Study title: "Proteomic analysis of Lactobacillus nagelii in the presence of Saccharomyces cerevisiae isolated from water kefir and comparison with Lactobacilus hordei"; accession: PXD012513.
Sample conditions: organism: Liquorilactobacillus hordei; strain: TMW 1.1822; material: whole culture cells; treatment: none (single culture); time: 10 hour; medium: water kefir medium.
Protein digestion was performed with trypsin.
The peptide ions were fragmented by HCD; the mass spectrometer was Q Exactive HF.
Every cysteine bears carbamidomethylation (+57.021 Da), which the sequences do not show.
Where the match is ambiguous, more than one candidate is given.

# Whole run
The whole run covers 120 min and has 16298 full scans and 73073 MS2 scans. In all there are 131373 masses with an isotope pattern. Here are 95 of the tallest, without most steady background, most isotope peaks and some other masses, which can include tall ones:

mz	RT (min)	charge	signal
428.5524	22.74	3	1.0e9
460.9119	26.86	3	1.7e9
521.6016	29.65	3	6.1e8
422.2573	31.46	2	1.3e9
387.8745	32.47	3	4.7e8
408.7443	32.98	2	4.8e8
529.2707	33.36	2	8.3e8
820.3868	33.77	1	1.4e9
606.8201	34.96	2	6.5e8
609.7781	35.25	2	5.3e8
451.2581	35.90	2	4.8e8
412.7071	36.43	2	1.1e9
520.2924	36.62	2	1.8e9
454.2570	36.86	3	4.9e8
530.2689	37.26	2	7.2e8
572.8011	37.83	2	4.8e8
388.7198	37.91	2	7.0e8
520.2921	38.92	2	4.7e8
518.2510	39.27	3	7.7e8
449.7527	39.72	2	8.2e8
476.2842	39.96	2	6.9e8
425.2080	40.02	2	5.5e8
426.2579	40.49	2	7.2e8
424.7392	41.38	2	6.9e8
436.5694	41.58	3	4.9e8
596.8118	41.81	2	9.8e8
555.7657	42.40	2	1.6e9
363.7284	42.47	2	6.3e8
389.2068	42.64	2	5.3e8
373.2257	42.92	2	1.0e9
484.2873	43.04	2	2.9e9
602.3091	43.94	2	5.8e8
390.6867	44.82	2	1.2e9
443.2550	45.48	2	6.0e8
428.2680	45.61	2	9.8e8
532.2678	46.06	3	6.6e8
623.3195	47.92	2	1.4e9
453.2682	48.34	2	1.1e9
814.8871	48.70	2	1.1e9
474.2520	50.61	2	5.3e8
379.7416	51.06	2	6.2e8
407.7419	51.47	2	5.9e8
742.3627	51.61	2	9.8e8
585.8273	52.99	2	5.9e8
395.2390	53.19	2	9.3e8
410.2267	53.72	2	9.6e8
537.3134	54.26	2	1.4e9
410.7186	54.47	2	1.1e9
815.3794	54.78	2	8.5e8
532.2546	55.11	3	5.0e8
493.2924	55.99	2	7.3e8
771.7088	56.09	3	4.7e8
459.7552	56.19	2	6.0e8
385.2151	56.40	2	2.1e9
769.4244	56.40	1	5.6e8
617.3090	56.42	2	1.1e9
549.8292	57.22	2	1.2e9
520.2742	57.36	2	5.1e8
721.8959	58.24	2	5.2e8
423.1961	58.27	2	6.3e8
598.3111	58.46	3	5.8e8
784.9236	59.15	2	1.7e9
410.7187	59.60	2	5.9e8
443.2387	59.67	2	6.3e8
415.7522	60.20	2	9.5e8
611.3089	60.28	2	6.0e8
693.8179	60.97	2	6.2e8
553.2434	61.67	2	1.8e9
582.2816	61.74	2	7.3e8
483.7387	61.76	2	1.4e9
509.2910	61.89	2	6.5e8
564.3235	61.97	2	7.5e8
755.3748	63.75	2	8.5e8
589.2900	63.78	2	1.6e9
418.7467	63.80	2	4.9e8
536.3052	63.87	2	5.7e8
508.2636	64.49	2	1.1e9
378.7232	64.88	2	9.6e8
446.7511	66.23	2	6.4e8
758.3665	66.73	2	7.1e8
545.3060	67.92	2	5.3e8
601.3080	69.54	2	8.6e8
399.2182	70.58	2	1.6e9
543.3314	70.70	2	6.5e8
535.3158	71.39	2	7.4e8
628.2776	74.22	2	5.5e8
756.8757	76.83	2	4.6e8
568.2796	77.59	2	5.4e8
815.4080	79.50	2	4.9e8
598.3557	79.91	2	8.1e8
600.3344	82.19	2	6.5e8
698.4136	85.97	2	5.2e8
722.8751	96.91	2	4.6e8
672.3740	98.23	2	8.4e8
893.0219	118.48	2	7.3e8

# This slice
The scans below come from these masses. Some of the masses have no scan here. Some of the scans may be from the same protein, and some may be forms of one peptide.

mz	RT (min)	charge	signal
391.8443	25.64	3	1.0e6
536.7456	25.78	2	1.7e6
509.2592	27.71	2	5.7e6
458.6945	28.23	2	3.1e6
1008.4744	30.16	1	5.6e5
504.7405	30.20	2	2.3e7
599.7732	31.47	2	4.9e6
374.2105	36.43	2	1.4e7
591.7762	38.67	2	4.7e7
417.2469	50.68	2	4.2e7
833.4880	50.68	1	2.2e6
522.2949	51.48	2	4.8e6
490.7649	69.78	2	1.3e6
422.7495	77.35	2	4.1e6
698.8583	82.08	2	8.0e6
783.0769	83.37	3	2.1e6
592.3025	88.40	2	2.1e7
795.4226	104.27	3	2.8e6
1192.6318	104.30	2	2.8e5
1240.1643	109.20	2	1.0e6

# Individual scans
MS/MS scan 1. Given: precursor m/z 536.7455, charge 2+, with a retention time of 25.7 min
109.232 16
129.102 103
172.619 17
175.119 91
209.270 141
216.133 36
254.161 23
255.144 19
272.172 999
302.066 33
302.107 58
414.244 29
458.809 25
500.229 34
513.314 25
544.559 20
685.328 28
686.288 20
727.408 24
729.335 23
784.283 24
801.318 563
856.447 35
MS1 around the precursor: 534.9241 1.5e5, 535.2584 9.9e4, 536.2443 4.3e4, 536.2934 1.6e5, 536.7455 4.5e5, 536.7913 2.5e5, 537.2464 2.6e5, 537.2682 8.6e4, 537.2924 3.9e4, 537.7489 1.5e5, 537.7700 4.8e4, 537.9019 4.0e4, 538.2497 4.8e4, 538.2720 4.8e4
Best match: RMPDADDPR
Estimated confidence: 99%
Peak identities: 175.119 [y1] | 254.161 [y2-H2O] | 255.144 [y2-NH3] | 272.172 [y2] | 500.229 [b4] | 686.288 [b6] | 801.318 [b7]

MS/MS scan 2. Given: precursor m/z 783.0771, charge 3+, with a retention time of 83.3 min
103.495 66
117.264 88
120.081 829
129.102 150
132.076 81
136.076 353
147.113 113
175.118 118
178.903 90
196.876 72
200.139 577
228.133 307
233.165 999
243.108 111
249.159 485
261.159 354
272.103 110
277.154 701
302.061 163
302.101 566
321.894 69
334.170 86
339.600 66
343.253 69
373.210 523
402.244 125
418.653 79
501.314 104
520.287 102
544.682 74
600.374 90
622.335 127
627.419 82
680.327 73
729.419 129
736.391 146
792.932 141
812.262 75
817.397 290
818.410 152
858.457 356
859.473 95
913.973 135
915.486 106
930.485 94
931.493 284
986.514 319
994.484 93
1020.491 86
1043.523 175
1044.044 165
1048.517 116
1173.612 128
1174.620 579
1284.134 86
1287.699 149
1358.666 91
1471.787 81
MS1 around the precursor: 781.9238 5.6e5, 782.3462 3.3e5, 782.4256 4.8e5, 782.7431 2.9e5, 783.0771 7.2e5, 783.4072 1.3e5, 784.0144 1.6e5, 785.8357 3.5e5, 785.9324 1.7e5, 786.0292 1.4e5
Best match: FLNQQMILDEKQEEVVLNR as its M+1 isotope
Estimated confidence: 99%
Peak identities: 120.081 [immonium F] | 175.118 [y1] | 233.165 [a2] | 261.159 [b2] | 402.244 [y3] | 501.314 [y4] | 600.374 [y5] | 622.335 [y10(2+)] | 729.419 [y6] | 736.391 [y12(2+)] | 792.932 [y13(2+)] | 858.457 [y7] | 913.973 [y15-NH3(2+)] | 986.514 [y8] | 1043.523 [y17(2+)] | 1358.666 [y11] | 1471.787 [y12]

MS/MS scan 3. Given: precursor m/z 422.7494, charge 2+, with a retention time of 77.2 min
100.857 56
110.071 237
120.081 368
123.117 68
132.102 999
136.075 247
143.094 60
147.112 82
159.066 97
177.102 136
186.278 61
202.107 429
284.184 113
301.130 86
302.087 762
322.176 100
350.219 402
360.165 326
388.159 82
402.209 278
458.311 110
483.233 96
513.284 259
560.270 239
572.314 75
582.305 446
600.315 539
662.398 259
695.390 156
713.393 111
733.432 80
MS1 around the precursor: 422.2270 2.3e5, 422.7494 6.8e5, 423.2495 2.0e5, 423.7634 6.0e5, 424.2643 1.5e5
Best match: VIHYSLI
Estimated confidence: 95%
Peak identities: 110.071 [immonium H] | 132.102 [y1] | 136.075 [immonium Y] | 301.130 [internal HY] | 350.219 [b3] | 388.159 [internal HYS] | 513.284 [b4] | 582.305 [b5-H2O] | 600.315 [b5] | 695.390 [b6-H2O] | 713.393 [b6]

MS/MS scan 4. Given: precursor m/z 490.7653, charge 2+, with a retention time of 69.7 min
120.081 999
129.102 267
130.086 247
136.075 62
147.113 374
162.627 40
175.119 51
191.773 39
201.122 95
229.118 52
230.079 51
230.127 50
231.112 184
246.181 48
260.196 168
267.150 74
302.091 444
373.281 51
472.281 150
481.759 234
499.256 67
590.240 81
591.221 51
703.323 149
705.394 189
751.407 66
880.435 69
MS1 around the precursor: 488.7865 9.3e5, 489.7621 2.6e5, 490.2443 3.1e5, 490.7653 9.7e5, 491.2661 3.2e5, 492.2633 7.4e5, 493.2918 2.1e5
Best match: no peptide assigned

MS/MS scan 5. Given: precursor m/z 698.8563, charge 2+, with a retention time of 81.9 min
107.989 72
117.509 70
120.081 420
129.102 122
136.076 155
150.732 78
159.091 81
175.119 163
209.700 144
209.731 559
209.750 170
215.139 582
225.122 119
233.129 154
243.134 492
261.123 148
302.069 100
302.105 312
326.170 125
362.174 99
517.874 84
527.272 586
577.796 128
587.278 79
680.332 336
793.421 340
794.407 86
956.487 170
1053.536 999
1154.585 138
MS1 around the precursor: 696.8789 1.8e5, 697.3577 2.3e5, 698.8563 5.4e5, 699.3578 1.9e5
Best match: ELTPYLQDVYR
Estimated confidence: 99%
Peak identities: 136.076 [immonium Y] | 175.119 [y1] | 215.139 [a2] | 225.122 [b2-H2O] | 233.129 [internal PY-CO] | 243.134 [b2] | 261.123 [internal PY] | 326.170 [b3-H2O] | 527.272 [y8(2+)] | 577.796 [y9(2+)] | 680.332 [y5] | 793.421 [y6] | 956.487 [y7] | 1053.536 [y8] | 1154.585 [y9]

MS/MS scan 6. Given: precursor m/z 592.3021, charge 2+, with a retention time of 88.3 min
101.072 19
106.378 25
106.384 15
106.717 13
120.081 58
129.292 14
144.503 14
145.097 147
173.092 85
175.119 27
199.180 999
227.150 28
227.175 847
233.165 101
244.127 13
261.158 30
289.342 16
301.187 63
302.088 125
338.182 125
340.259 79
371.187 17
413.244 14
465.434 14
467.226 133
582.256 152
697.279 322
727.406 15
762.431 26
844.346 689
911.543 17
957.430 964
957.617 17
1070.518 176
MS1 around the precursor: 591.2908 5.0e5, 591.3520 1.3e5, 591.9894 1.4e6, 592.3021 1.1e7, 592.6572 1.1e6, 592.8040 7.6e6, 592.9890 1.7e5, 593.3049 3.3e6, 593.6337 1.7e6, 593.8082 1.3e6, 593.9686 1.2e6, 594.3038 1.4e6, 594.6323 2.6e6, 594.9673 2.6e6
Best match: ILLFDDEYR
Estimated confidence: 99%
Peak identities: 120.081 [immonium F] | 175.119 [y1] | 199.180 [a2] | 227.175 [b2] | 233.165 [internal LF-CO] | 261.158 [internal LF] | 338.182 [y2] | 340.259 [b3] | 467.226 [y3] | 582.256 [y4] | 697.279 [y5] | 844.346 [y6] | 957.430 [y7] | 1070.518 [y8]

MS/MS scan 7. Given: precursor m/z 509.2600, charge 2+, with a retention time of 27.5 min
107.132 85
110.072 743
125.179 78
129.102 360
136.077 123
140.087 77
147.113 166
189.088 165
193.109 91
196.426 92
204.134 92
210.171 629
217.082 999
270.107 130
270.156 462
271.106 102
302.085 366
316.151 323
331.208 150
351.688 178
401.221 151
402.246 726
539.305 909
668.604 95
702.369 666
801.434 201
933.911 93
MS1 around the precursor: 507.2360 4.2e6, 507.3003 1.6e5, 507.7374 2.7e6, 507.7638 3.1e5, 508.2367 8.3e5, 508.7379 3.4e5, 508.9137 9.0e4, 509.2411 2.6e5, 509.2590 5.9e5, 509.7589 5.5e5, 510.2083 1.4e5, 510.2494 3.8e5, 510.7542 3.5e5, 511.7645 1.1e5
Best match: SEVYHAVGR
Estimated confidence: 99%
Peak identities: 110.072 [immonium H] | 136.077 [immonium Y] | 189.088 [a2] | 217.082 [b2] | 270.156 [y5(2+)] | 316.151 [b3] | 331.208 [y3] | 351.688 [y6(2+)] | 401.221 [y7(2+)] | 402.246 [y4] | 539.305 [y5] | 702.369 [y6] | 801.434 [y7]

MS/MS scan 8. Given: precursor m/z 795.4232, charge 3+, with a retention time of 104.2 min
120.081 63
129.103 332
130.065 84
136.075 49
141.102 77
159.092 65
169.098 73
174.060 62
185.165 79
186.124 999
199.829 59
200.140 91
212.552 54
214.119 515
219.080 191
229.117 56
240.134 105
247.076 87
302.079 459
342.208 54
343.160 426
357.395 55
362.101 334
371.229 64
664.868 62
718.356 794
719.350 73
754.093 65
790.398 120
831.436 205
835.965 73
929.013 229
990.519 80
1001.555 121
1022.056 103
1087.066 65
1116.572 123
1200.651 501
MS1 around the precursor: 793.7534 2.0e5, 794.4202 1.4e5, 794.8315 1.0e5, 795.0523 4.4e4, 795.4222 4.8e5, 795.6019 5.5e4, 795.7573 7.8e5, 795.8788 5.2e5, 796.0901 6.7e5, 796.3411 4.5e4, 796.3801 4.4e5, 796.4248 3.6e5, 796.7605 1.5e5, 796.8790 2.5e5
Best match: NVEWWVIEKPITVSAEQLDK
Estimated confidence: 90%
Peak identities: 129.103 [y1-H2O] | 159.092 [immonium W] | 186.124 [a2] | 214.119 [b2] | 343.160 [b3] | 371.229 [internal IEK] | 664.868 [y12(2+)] | 790.398 [y7] | 990.519 [y9] | 1200.651 [y11]

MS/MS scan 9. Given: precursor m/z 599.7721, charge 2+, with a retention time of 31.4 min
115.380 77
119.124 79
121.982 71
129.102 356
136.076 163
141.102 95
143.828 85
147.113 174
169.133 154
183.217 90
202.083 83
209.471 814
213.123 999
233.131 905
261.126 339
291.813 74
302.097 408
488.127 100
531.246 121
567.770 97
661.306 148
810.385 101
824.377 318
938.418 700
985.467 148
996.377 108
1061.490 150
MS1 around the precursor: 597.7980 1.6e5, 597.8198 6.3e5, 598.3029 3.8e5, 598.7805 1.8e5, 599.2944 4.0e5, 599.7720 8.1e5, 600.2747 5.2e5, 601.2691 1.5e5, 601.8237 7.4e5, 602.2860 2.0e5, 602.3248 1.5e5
Best match: M(+15.99)LNYEQQEK
Estimated confidence: 98%
Peak identities: 129.102 [y1-H2O] | 136.076 [immonium Y] | 147.113 [y1] | 233.131 [a2] | 261.126 [b2] | 567.770 [prec-CH4SO(2+)] | 661.306 [y5] | 824.377 [y6] | 938.418 [y7]

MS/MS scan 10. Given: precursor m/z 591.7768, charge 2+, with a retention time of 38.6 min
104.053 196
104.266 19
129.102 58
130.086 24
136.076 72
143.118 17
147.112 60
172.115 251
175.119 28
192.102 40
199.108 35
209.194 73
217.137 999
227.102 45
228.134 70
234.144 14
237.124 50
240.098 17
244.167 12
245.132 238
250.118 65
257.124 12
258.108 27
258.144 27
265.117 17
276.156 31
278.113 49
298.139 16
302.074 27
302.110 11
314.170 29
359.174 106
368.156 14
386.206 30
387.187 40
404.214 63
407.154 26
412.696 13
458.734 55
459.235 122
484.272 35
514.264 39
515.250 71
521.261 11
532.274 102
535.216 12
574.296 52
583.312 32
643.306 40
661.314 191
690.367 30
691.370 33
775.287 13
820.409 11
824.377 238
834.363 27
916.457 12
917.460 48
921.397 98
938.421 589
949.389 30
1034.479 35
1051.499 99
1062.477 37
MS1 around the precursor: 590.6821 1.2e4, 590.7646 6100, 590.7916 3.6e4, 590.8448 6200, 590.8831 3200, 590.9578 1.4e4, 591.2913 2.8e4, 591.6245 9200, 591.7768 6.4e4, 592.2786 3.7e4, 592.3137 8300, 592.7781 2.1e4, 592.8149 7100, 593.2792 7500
Relative to scan 9, the neutral mass is about 15.99 Da lighter. The peaks in common include scan 9's y1, y5, y6 and y7. Moved by the same mass: that scan's b2 to 245.132.
Best match: MLNYEQQEK
Estimated confidence: 99%
Peak identities: 104.053 [immonium M] | 129.102 [y1-H2O] | 130.086 [y1-NH3] | 136.076 [immonium Y] | 147.112 [y1] | 217.137 [a2] | 228.134 [internal LN] | 240.098 [internal EQ-H2O] | 245.132 [b2] | 250.118 [internal NY-CO] | 257.124 [internal QQ] | 258.108 [internal EQ] | 258.144 [y2-H2O] | 276.156 [y2] | 278.113 [internal NY] | 359.174 [b3] | 386.206 [y3-H2O] | 387.187 [y3-NH3] | 404.214 [y3] | 407.154 [internal NYE] | 412.696 [y6(2+)] | 514.264 [y4-H2O] | 515.250 [y4-NH3] | 532.274 [y4] | 535.216 [internal NYEQ] | 643.306 [y5-H2O] | 661.314 [y5] | 824.377 [y6] | 921.397 [y7-NH3] | 938.421 [y7] | 1034.479 [y8-NH3] | 1051.499 [y8]

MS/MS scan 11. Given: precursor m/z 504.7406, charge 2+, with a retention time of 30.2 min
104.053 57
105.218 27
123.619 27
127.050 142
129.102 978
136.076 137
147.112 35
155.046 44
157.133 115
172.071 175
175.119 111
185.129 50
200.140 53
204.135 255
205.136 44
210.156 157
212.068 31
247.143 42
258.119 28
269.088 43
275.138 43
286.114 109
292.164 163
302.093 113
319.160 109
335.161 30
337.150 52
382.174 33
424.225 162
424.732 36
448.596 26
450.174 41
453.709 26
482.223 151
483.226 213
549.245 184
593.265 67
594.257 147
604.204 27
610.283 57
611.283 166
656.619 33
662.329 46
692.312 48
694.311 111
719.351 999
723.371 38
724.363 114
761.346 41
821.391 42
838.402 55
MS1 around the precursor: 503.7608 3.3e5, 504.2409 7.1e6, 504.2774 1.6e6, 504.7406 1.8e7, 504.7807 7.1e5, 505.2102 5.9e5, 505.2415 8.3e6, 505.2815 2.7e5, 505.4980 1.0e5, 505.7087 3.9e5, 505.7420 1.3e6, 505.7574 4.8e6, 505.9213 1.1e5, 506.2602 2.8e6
Best match: GNNLQYDGK
Estimated confidence: 99%
Peak identities: 129.102 [y1-H2O] | 136.076 [immonium Y] | 147.112 [y1] | 155.046 [b2-NH3] | 172.071 [b2] | 204.135 [y2] | 205.136 [y2 isotope] | 258.119 [a3] | 269.088 [b3-NH3] | 286.114 [b3] | 319.160 [y3] | 382.174 [b4-NH3] | 482.223 [y4] | 610.283 [y5] | 723.371 [y6]

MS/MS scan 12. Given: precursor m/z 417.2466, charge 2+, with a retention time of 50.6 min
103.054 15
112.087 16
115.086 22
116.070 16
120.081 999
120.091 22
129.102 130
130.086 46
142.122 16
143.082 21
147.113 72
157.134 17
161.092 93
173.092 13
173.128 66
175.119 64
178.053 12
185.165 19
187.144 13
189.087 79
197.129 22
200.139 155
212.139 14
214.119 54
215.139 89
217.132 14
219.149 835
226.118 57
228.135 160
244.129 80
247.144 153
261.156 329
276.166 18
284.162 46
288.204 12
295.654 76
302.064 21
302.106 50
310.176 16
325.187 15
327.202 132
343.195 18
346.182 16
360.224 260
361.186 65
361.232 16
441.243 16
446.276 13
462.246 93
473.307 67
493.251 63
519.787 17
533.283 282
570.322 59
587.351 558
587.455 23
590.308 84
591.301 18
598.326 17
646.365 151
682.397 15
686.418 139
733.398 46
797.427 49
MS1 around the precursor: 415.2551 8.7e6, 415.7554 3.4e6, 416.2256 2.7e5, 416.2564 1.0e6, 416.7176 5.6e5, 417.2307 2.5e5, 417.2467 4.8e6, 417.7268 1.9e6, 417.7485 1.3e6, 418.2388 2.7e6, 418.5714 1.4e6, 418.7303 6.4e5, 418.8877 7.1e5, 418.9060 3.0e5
Best match: FVNIVNK
Estimated confidence: 99%
Peak identities: 120.081 [immonium F] | 129.102 [y1-H2O] | 130.086 [y1-NH3] | 147.113 [y1] | 200.139 [internal NI-CO] | 214.119 [internal VN] | 219.149 [a2] | 228.135 [internal NI] | 244.129 [y2-NH3] | 247.144 [b2] | 261.156 [y2] | 327.202 [internal VNI] | 343.195 [y3-NH3] | 360.224 [y3] | 361.186 [b3] | 441.243 [internal NIVN] | 473.307 [y4] | 570.322 [y5-NH3] | 587.351 [y5] | 686.418 [y6]

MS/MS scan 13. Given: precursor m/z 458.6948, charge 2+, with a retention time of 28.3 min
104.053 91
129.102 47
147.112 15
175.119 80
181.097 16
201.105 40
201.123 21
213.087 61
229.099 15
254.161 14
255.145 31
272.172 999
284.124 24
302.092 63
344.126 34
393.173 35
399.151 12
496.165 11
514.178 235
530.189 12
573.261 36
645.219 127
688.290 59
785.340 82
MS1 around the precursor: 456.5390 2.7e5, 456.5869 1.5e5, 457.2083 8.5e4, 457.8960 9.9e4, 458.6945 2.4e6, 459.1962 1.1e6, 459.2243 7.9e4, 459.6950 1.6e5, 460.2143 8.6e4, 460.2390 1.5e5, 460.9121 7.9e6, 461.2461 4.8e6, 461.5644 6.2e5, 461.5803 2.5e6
Relative to scan 1, the neutral mass is about 156.10 Da lighter. Recurring here: scan 1's y1 and y2. Moved by the same mass: that scan's b4 to 344.126 (b3 here), b6 to 530.189 (b5 here), b7 to 645.219 (b6 here).
Best match: MPDADDPR
Estimated confidence: 99%
Peak identities: 104.053 [immonium M] | 175.119 [y1] | 201.105 [a2] | 213.087 [internal PD] | 229.099 [b2] | 254.161 [y2-H2O] | 255.145 [y2-NH3] | 272.172 [y2] | 284.124 [internal PDA] | 344.126 [b3] | 393.173 [y7(2+)] | 399.151 [internal PDAD] | 514.178 [internal PDADD] | 530.189 [b5] | 573.261 [y5] | 645.219 [b6] | 688.290 [y6] | 785.340 [y7]

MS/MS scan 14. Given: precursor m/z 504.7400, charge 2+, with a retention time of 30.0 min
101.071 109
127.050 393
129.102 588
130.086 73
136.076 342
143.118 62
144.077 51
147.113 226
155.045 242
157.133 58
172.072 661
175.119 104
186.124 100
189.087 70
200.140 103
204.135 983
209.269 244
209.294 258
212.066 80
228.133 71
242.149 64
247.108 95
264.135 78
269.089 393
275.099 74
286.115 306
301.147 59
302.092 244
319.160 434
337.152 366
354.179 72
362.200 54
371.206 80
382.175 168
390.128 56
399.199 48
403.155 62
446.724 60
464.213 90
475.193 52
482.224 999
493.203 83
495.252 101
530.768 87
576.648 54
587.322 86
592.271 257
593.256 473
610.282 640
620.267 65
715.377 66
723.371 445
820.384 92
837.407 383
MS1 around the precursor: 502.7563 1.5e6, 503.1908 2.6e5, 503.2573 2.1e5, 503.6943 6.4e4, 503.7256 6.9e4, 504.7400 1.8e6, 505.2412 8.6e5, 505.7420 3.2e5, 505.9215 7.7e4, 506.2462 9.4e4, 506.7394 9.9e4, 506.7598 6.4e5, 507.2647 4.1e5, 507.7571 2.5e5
Same precursor as scan 11 and at about the same time. Recurring here: that scan's b2, b3, y1, y2, y3, y4, y5 and y6.
Best match: GNNLQYDGK
Estimated confidence: 99%
Peak identities: 101.071 [immonium Q] | 129.102 [y1-H2O] | 130.086 [y1-NH3] | 136.076 [immonium Y] | 144.077 [a2] | 147.113 [y1] | 155.045 [b2-NH3] | 172.072 [b2] | 186.124 [y2-H2O] | 200.140 [internal NL-CO] | 204.135 [y2] | 228.133 [internal NL] | 242.149 [internal LQ] | 269.089 [b3-NH3] | 286.115 [b3] | 301.147 [y3-H2O] | 319.160 [y3] | 371.206 [a4] | 382.175 [b4-NH3] | 399.199 [b4] | 464.213 [y4-H2O] | 482.224 [y4] | 592.271 [y5-H2O] | 593.256 [y5-NH3] | 610.282 [y5] | 723.371 [y6] | 820.384 [y7-NH3] | 837.407 [y7]

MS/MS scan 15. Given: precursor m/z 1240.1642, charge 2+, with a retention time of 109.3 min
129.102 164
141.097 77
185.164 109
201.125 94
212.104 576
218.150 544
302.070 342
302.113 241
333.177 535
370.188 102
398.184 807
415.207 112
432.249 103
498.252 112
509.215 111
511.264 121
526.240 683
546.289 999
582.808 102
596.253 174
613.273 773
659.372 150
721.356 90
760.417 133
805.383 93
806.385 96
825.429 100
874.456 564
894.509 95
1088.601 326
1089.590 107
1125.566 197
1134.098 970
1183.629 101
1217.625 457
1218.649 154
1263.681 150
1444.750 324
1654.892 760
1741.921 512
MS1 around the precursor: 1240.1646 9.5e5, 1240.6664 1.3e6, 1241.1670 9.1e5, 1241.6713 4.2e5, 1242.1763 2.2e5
Best match: IVPNWQSPINIETLNTINVDAK
Estimated confidence: 99%
Peak identities: 129.102 [y1-H2O] | 185.164 [a2] | 201.125 [y2-NH3] | 212.104 [internal PN] | 218.150 [y2] | 333.177 [y3] | 398.184 [internal PNW] | 432.249 [y4] | 526.240 [internal PNWQ] | 546.289 [y5] | 613.273 [internal PNWQS] | 659.372 [y6] | 721.356 [b6-NH3] | 760.417 [y7] | 825.429 [b7] | 874.456 [y8] | 1088.601 [y10] | 1125.566 [y20-NH3(2+)] | 1134.098 [y20(2+)] | 1183.629 [y21(2+)] | 1217.625 [y11] | 1444.750 [y13] | 1654.892 [y15] | 1741.921 [y16]

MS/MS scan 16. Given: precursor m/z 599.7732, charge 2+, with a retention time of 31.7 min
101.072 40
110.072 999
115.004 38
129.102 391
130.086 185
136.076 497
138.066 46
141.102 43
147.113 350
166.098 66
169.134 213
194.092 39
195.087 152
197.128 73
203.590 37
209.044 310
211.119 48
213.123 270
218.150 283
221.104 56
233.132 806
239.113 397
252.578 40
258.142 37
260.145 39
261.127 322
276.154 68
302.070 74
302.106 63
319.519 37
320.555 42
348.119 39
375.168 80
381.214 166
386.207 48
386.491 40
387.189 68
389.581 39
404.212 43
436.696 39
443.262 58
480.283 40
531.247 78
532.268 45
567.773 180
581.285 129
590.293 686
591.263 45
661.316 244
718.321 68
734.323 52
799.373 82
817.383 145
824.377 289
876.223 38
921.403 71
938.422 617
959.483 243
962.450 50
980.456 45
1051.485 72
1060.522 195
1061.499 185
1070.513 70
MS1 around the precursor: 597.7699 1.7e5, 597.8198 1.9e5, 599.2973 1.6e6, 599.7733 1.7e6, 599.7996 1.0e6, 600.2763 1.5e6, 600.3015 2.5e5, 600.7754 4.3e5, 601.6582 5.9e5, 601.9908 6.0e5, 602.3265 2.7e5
The same precursor as scan 9 and at about the same time. Shared peaks include that scan's b2, y1, y5, y6 and y7.
Best match: M(+15.99)LNYEQQEK
Estimated confidence: 99%
Peak identities: 101.072 [immonium Q] | 129.102 [y1-H2O] | 130.086 [y1-NH3] | 136.076 [immonium Y] | 147.113 [y1] | 197.128 [b2-CH4SO] | 233.132 [a2] | 258.142 [y2-H2O] | 261.127 [b2] | 276.154 [y2] | 375.168 [b3] | 386.207 [y3-H2O] | 387.189 [y3-NH3] | 404.212 [y3] | 532.268 [y4] | 567.773 [prec-CH4SO(2+)] | 591.263 [prec-NH3(2+)] | 661.316 [y5] | 824.377 [y6] | 921.403 [y7-NH3] | 938.422 [y7] | 1051.485 [y8]
Probably co-isolated: HTTSYQVYAK [z=2] - 218.150 [y2] | 239.113 [b2] | 381.214 [y3] | 480.283 [y4] | 817.383 [b7] | 959.483 [y8] | 1060.522 [y9]

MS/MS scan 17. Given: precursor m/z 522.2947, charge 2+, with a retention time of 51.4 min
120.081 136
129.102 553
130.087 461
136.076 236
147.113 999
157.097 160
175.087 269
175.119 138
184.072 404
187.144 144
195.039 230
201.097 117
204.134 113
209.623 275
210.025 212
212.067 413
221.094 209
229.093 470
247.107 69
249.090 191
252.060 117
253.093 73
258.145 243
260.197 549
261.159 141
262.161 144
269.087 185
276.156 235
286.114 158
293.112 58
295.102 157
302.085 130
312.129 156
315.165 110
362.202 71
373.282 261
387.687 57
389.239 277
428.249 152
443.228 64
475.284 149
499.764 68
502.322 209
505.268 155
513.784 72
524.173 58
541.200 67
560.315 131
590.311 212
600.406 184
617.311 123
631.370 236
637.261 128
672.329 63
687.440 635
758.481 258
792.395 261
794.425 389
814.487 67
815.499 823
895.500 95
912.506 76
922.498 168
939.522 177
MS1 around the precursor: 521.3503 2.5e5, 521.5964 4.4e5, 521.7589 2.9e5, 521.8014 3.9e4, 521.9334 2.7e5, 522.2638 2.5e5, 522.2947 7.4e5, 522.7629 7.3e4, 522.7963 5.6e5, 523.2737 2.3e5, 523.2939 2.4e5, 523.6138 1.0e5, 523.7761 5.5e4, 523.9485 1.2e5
Best match: NNGASNILIK
Estimated confidence: 99%
Peak identities: 129.102 [y1-H2O] | 130.087 [y1-NH3] | 147.113 [y1] | 201.097 [a2] | 212.067 [b2-NH3] | 229.093 [b2] | 260.197 [y2] | 269.087 [b3-NH3] | 286.114 [b3] | 315.165 [internal SNI] | 373.282 [y3] | 428.249 [internal SNIL] | 513.784 [prec-NH3(2+)] | 541.200 [b6-NH3] | 600.406 [y5] | 687.440 [y6] | 758.481 [y7] | 815.499 [y8] | 912.506 [y9-NH3]

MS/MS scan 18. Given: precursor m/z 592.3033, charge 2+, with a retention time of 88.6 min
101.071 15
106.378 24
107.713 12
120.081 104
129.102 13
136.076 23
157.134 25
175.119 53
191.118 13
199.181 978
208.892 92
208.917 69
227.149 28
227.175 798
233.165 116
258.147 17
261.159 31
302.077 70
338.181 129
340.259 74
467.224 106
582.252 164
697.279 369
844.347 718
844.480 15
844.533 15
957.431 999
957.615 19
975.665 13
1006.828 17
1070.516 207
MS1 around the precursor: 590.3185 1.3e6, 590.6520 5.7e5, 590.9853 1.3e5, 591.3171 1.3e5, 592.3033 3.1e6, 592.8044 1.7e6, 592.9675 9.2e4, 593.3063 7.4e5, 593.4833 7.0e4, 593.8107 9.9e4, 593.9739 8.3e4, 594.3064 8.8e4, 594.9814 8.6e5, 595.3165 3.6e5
The same precursor as scan 6 and at about the same time. The peaks in common include scan 6's y1, y2, y3, y4, y5, y6, y7 and y8.
Best match: ILLFDDEYR
Estimated confidence: 99%
Peak identities: 120.081 [immonium F] | 136.076 [immonium Y] | 175.119 [y1] | 199.181 [a2] | 227.175 [b2] | 233.165 [internal LF-CO] | 261.159 [internal LF] | 338.181 [y2] | 340.259 [b3] | 467.224 [y3] | 582.252 [y4] | 697.279 [y5] | 844.347 [y6] | 957.431 [y7] | 1070.516 [y8]

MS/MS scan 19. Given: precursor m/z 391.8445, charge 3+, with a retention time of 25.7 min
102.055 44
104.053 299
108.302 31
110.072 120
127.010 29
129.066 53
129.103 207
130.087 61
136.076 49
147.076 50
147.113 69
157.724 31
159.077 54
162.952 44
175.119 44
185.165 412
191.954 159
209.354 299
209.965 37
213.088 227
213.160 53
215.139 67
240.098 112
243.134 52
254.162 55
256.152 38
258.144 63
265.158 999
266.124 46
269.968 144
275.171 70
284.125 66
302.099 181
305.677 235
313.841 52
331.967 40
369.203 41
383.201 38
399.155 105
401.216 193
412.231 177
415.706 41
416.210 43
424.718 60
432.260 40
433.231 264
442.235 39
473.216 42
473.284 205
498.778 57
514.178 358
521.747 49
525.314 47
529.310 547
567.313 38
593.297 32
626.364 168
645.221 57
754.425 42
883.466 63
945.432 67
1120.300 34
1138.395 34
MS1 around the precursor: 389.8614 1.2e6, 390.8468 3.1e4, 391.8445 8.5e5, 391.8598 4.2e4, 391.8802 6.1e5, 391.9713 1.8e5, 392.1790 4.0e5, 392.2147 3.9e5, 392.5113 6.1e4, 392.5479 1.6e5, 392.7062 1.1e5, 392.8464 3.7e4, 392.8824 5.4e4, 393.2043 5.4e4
Against scan 13, this peptide measures about 257.14 Da heavier. Recurring here: scan 13's b6. Moved by the same mass, divided by the ion's charge: that scan's y1 to 432.260 (y3 here), y2 to 529.310 (y4 here), y6 to 945.432 (y8 here), y7(2+) to 521.747 (y9(2+) here).
Best match: MPDADDPREK
Estimated confidence: 99%
Peak identities: 102.055 [immonium E] | 104.053 [immonium M] | 129.103 [y1-H2O] | 130.087 [y1-NH3] | 147.113 [y1] | 256.152 [y4-H2O(2+)] | 258.144 [y2-H2O] | 265.158 [y4(2+)] | 284.125 [internal PDA] | 302.099 [internal DAD] | 399.155 [internal PDAD] | 415.706 [y7(2+)] | 416.210 [y7(2+) isotope] | 432.260 [y3] | 473.216 [y8(2+)] | 514.178 [internal PDADD] | 521.747 [y9(2+)] | 529.310 [y4] | 645.221 [b6] | 945.432 [y8]

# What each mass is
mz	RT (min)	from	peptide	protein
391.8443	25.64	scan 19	MPDADDPREK	Conjugal transfer protein (A0A3Q8CAW4)
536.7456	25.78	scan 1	RMPDADDPR	Conjugal transfer protein (A0A3Q8CAW4)
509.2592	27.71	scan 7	SEVYHAVGR	Conjugal transfer protein (A0A3Q8CAW4)
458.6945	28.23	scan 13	MPDADDPR	Conjugal transfer protein (A0A3Q8CAW4)
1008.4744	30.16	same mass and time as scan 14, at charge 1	GNNLQYDGK	carbonic anhydrase (A0A3Q8C8H1)
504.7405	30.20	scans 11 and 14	GNNLQYDGK	carbonic anhydrase (A0A3Q8C8H1)
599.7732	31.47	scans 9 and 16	M(+15.99)LNYEQQEK	carbonic anhydrase (A0A3Q8C8H1)
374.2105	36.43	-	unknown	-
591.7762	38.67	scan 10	MLNYEQQEK	carbonic anhydrase (A0A3Q8C8H1)
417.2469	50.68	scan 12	FVNIVNK	carbonic anhydrase (A0A3Q8C8H1)
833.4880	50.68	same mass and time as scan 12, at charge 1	FVNIVNK	carbonic anhydrase (A0A3Q8C8H1)
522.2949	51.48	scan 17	NNGASNILIK	MFS transporter (A0A3Q8CAI8)
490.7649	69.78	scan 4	unknown	-
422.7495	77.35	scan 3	VIHYSLI	carbonic anhydrase (A0A3Q8C8H1)
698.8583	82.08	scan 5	ELTPYLQDVYR	MFS transporter (A0A3Q8CAI8)
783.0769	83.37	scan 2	FLNQQMILDEKQEEVVLNR as its M+1 isotope	MFS transporter (A0A3Q8CAI8)
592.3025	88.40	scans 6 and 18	ILLFDDEYR	carbonic anhydrase (A0A3Q8C8H1)
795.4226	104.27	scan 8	NVEWWVIEKPITVSAEQLDK	carbonic anhydrase (A0A3Q8C8H1)
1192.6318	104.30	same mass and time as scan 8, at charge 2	NVEWWVIEKPITVSAEQLDK	carbonic anhydrase (A0A3Q8C8H1)
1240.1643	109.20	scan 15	IVPNWQSPINIETLNTINVDAK	carbonic anhydrase (A0A3Q8C8H1)

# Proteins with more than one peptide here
- Scans 1, 7, 13 and 19: 4 peptides of Conjugal transfer protein (BSQ49_12245, A0A3Q8CAW4, Liquorilactobacillus hordei). These scans cover residues 70-89 of its 112 residues.
- Scans 2, 5 and 17: 3 peptides of MFS transporter (BSQ49_00385, A0A3Q8CAI8, Liquorilactobacillus hordei). These scans cover residues 127-136, 425-443 and 452-462 of its 483 residues.
- Scans 3, 6, 8, 9, 10, 11, 12, 14, 15, 16 and 18: 7 peptides of carbonic anhydrase (BSQ49_00940, A0A3Q8C8H1, Liquorilactobacillus hordei). These scans cover residues 1-9, 13-34, 37-61, 171-190 and 211-217 of its 217 residues.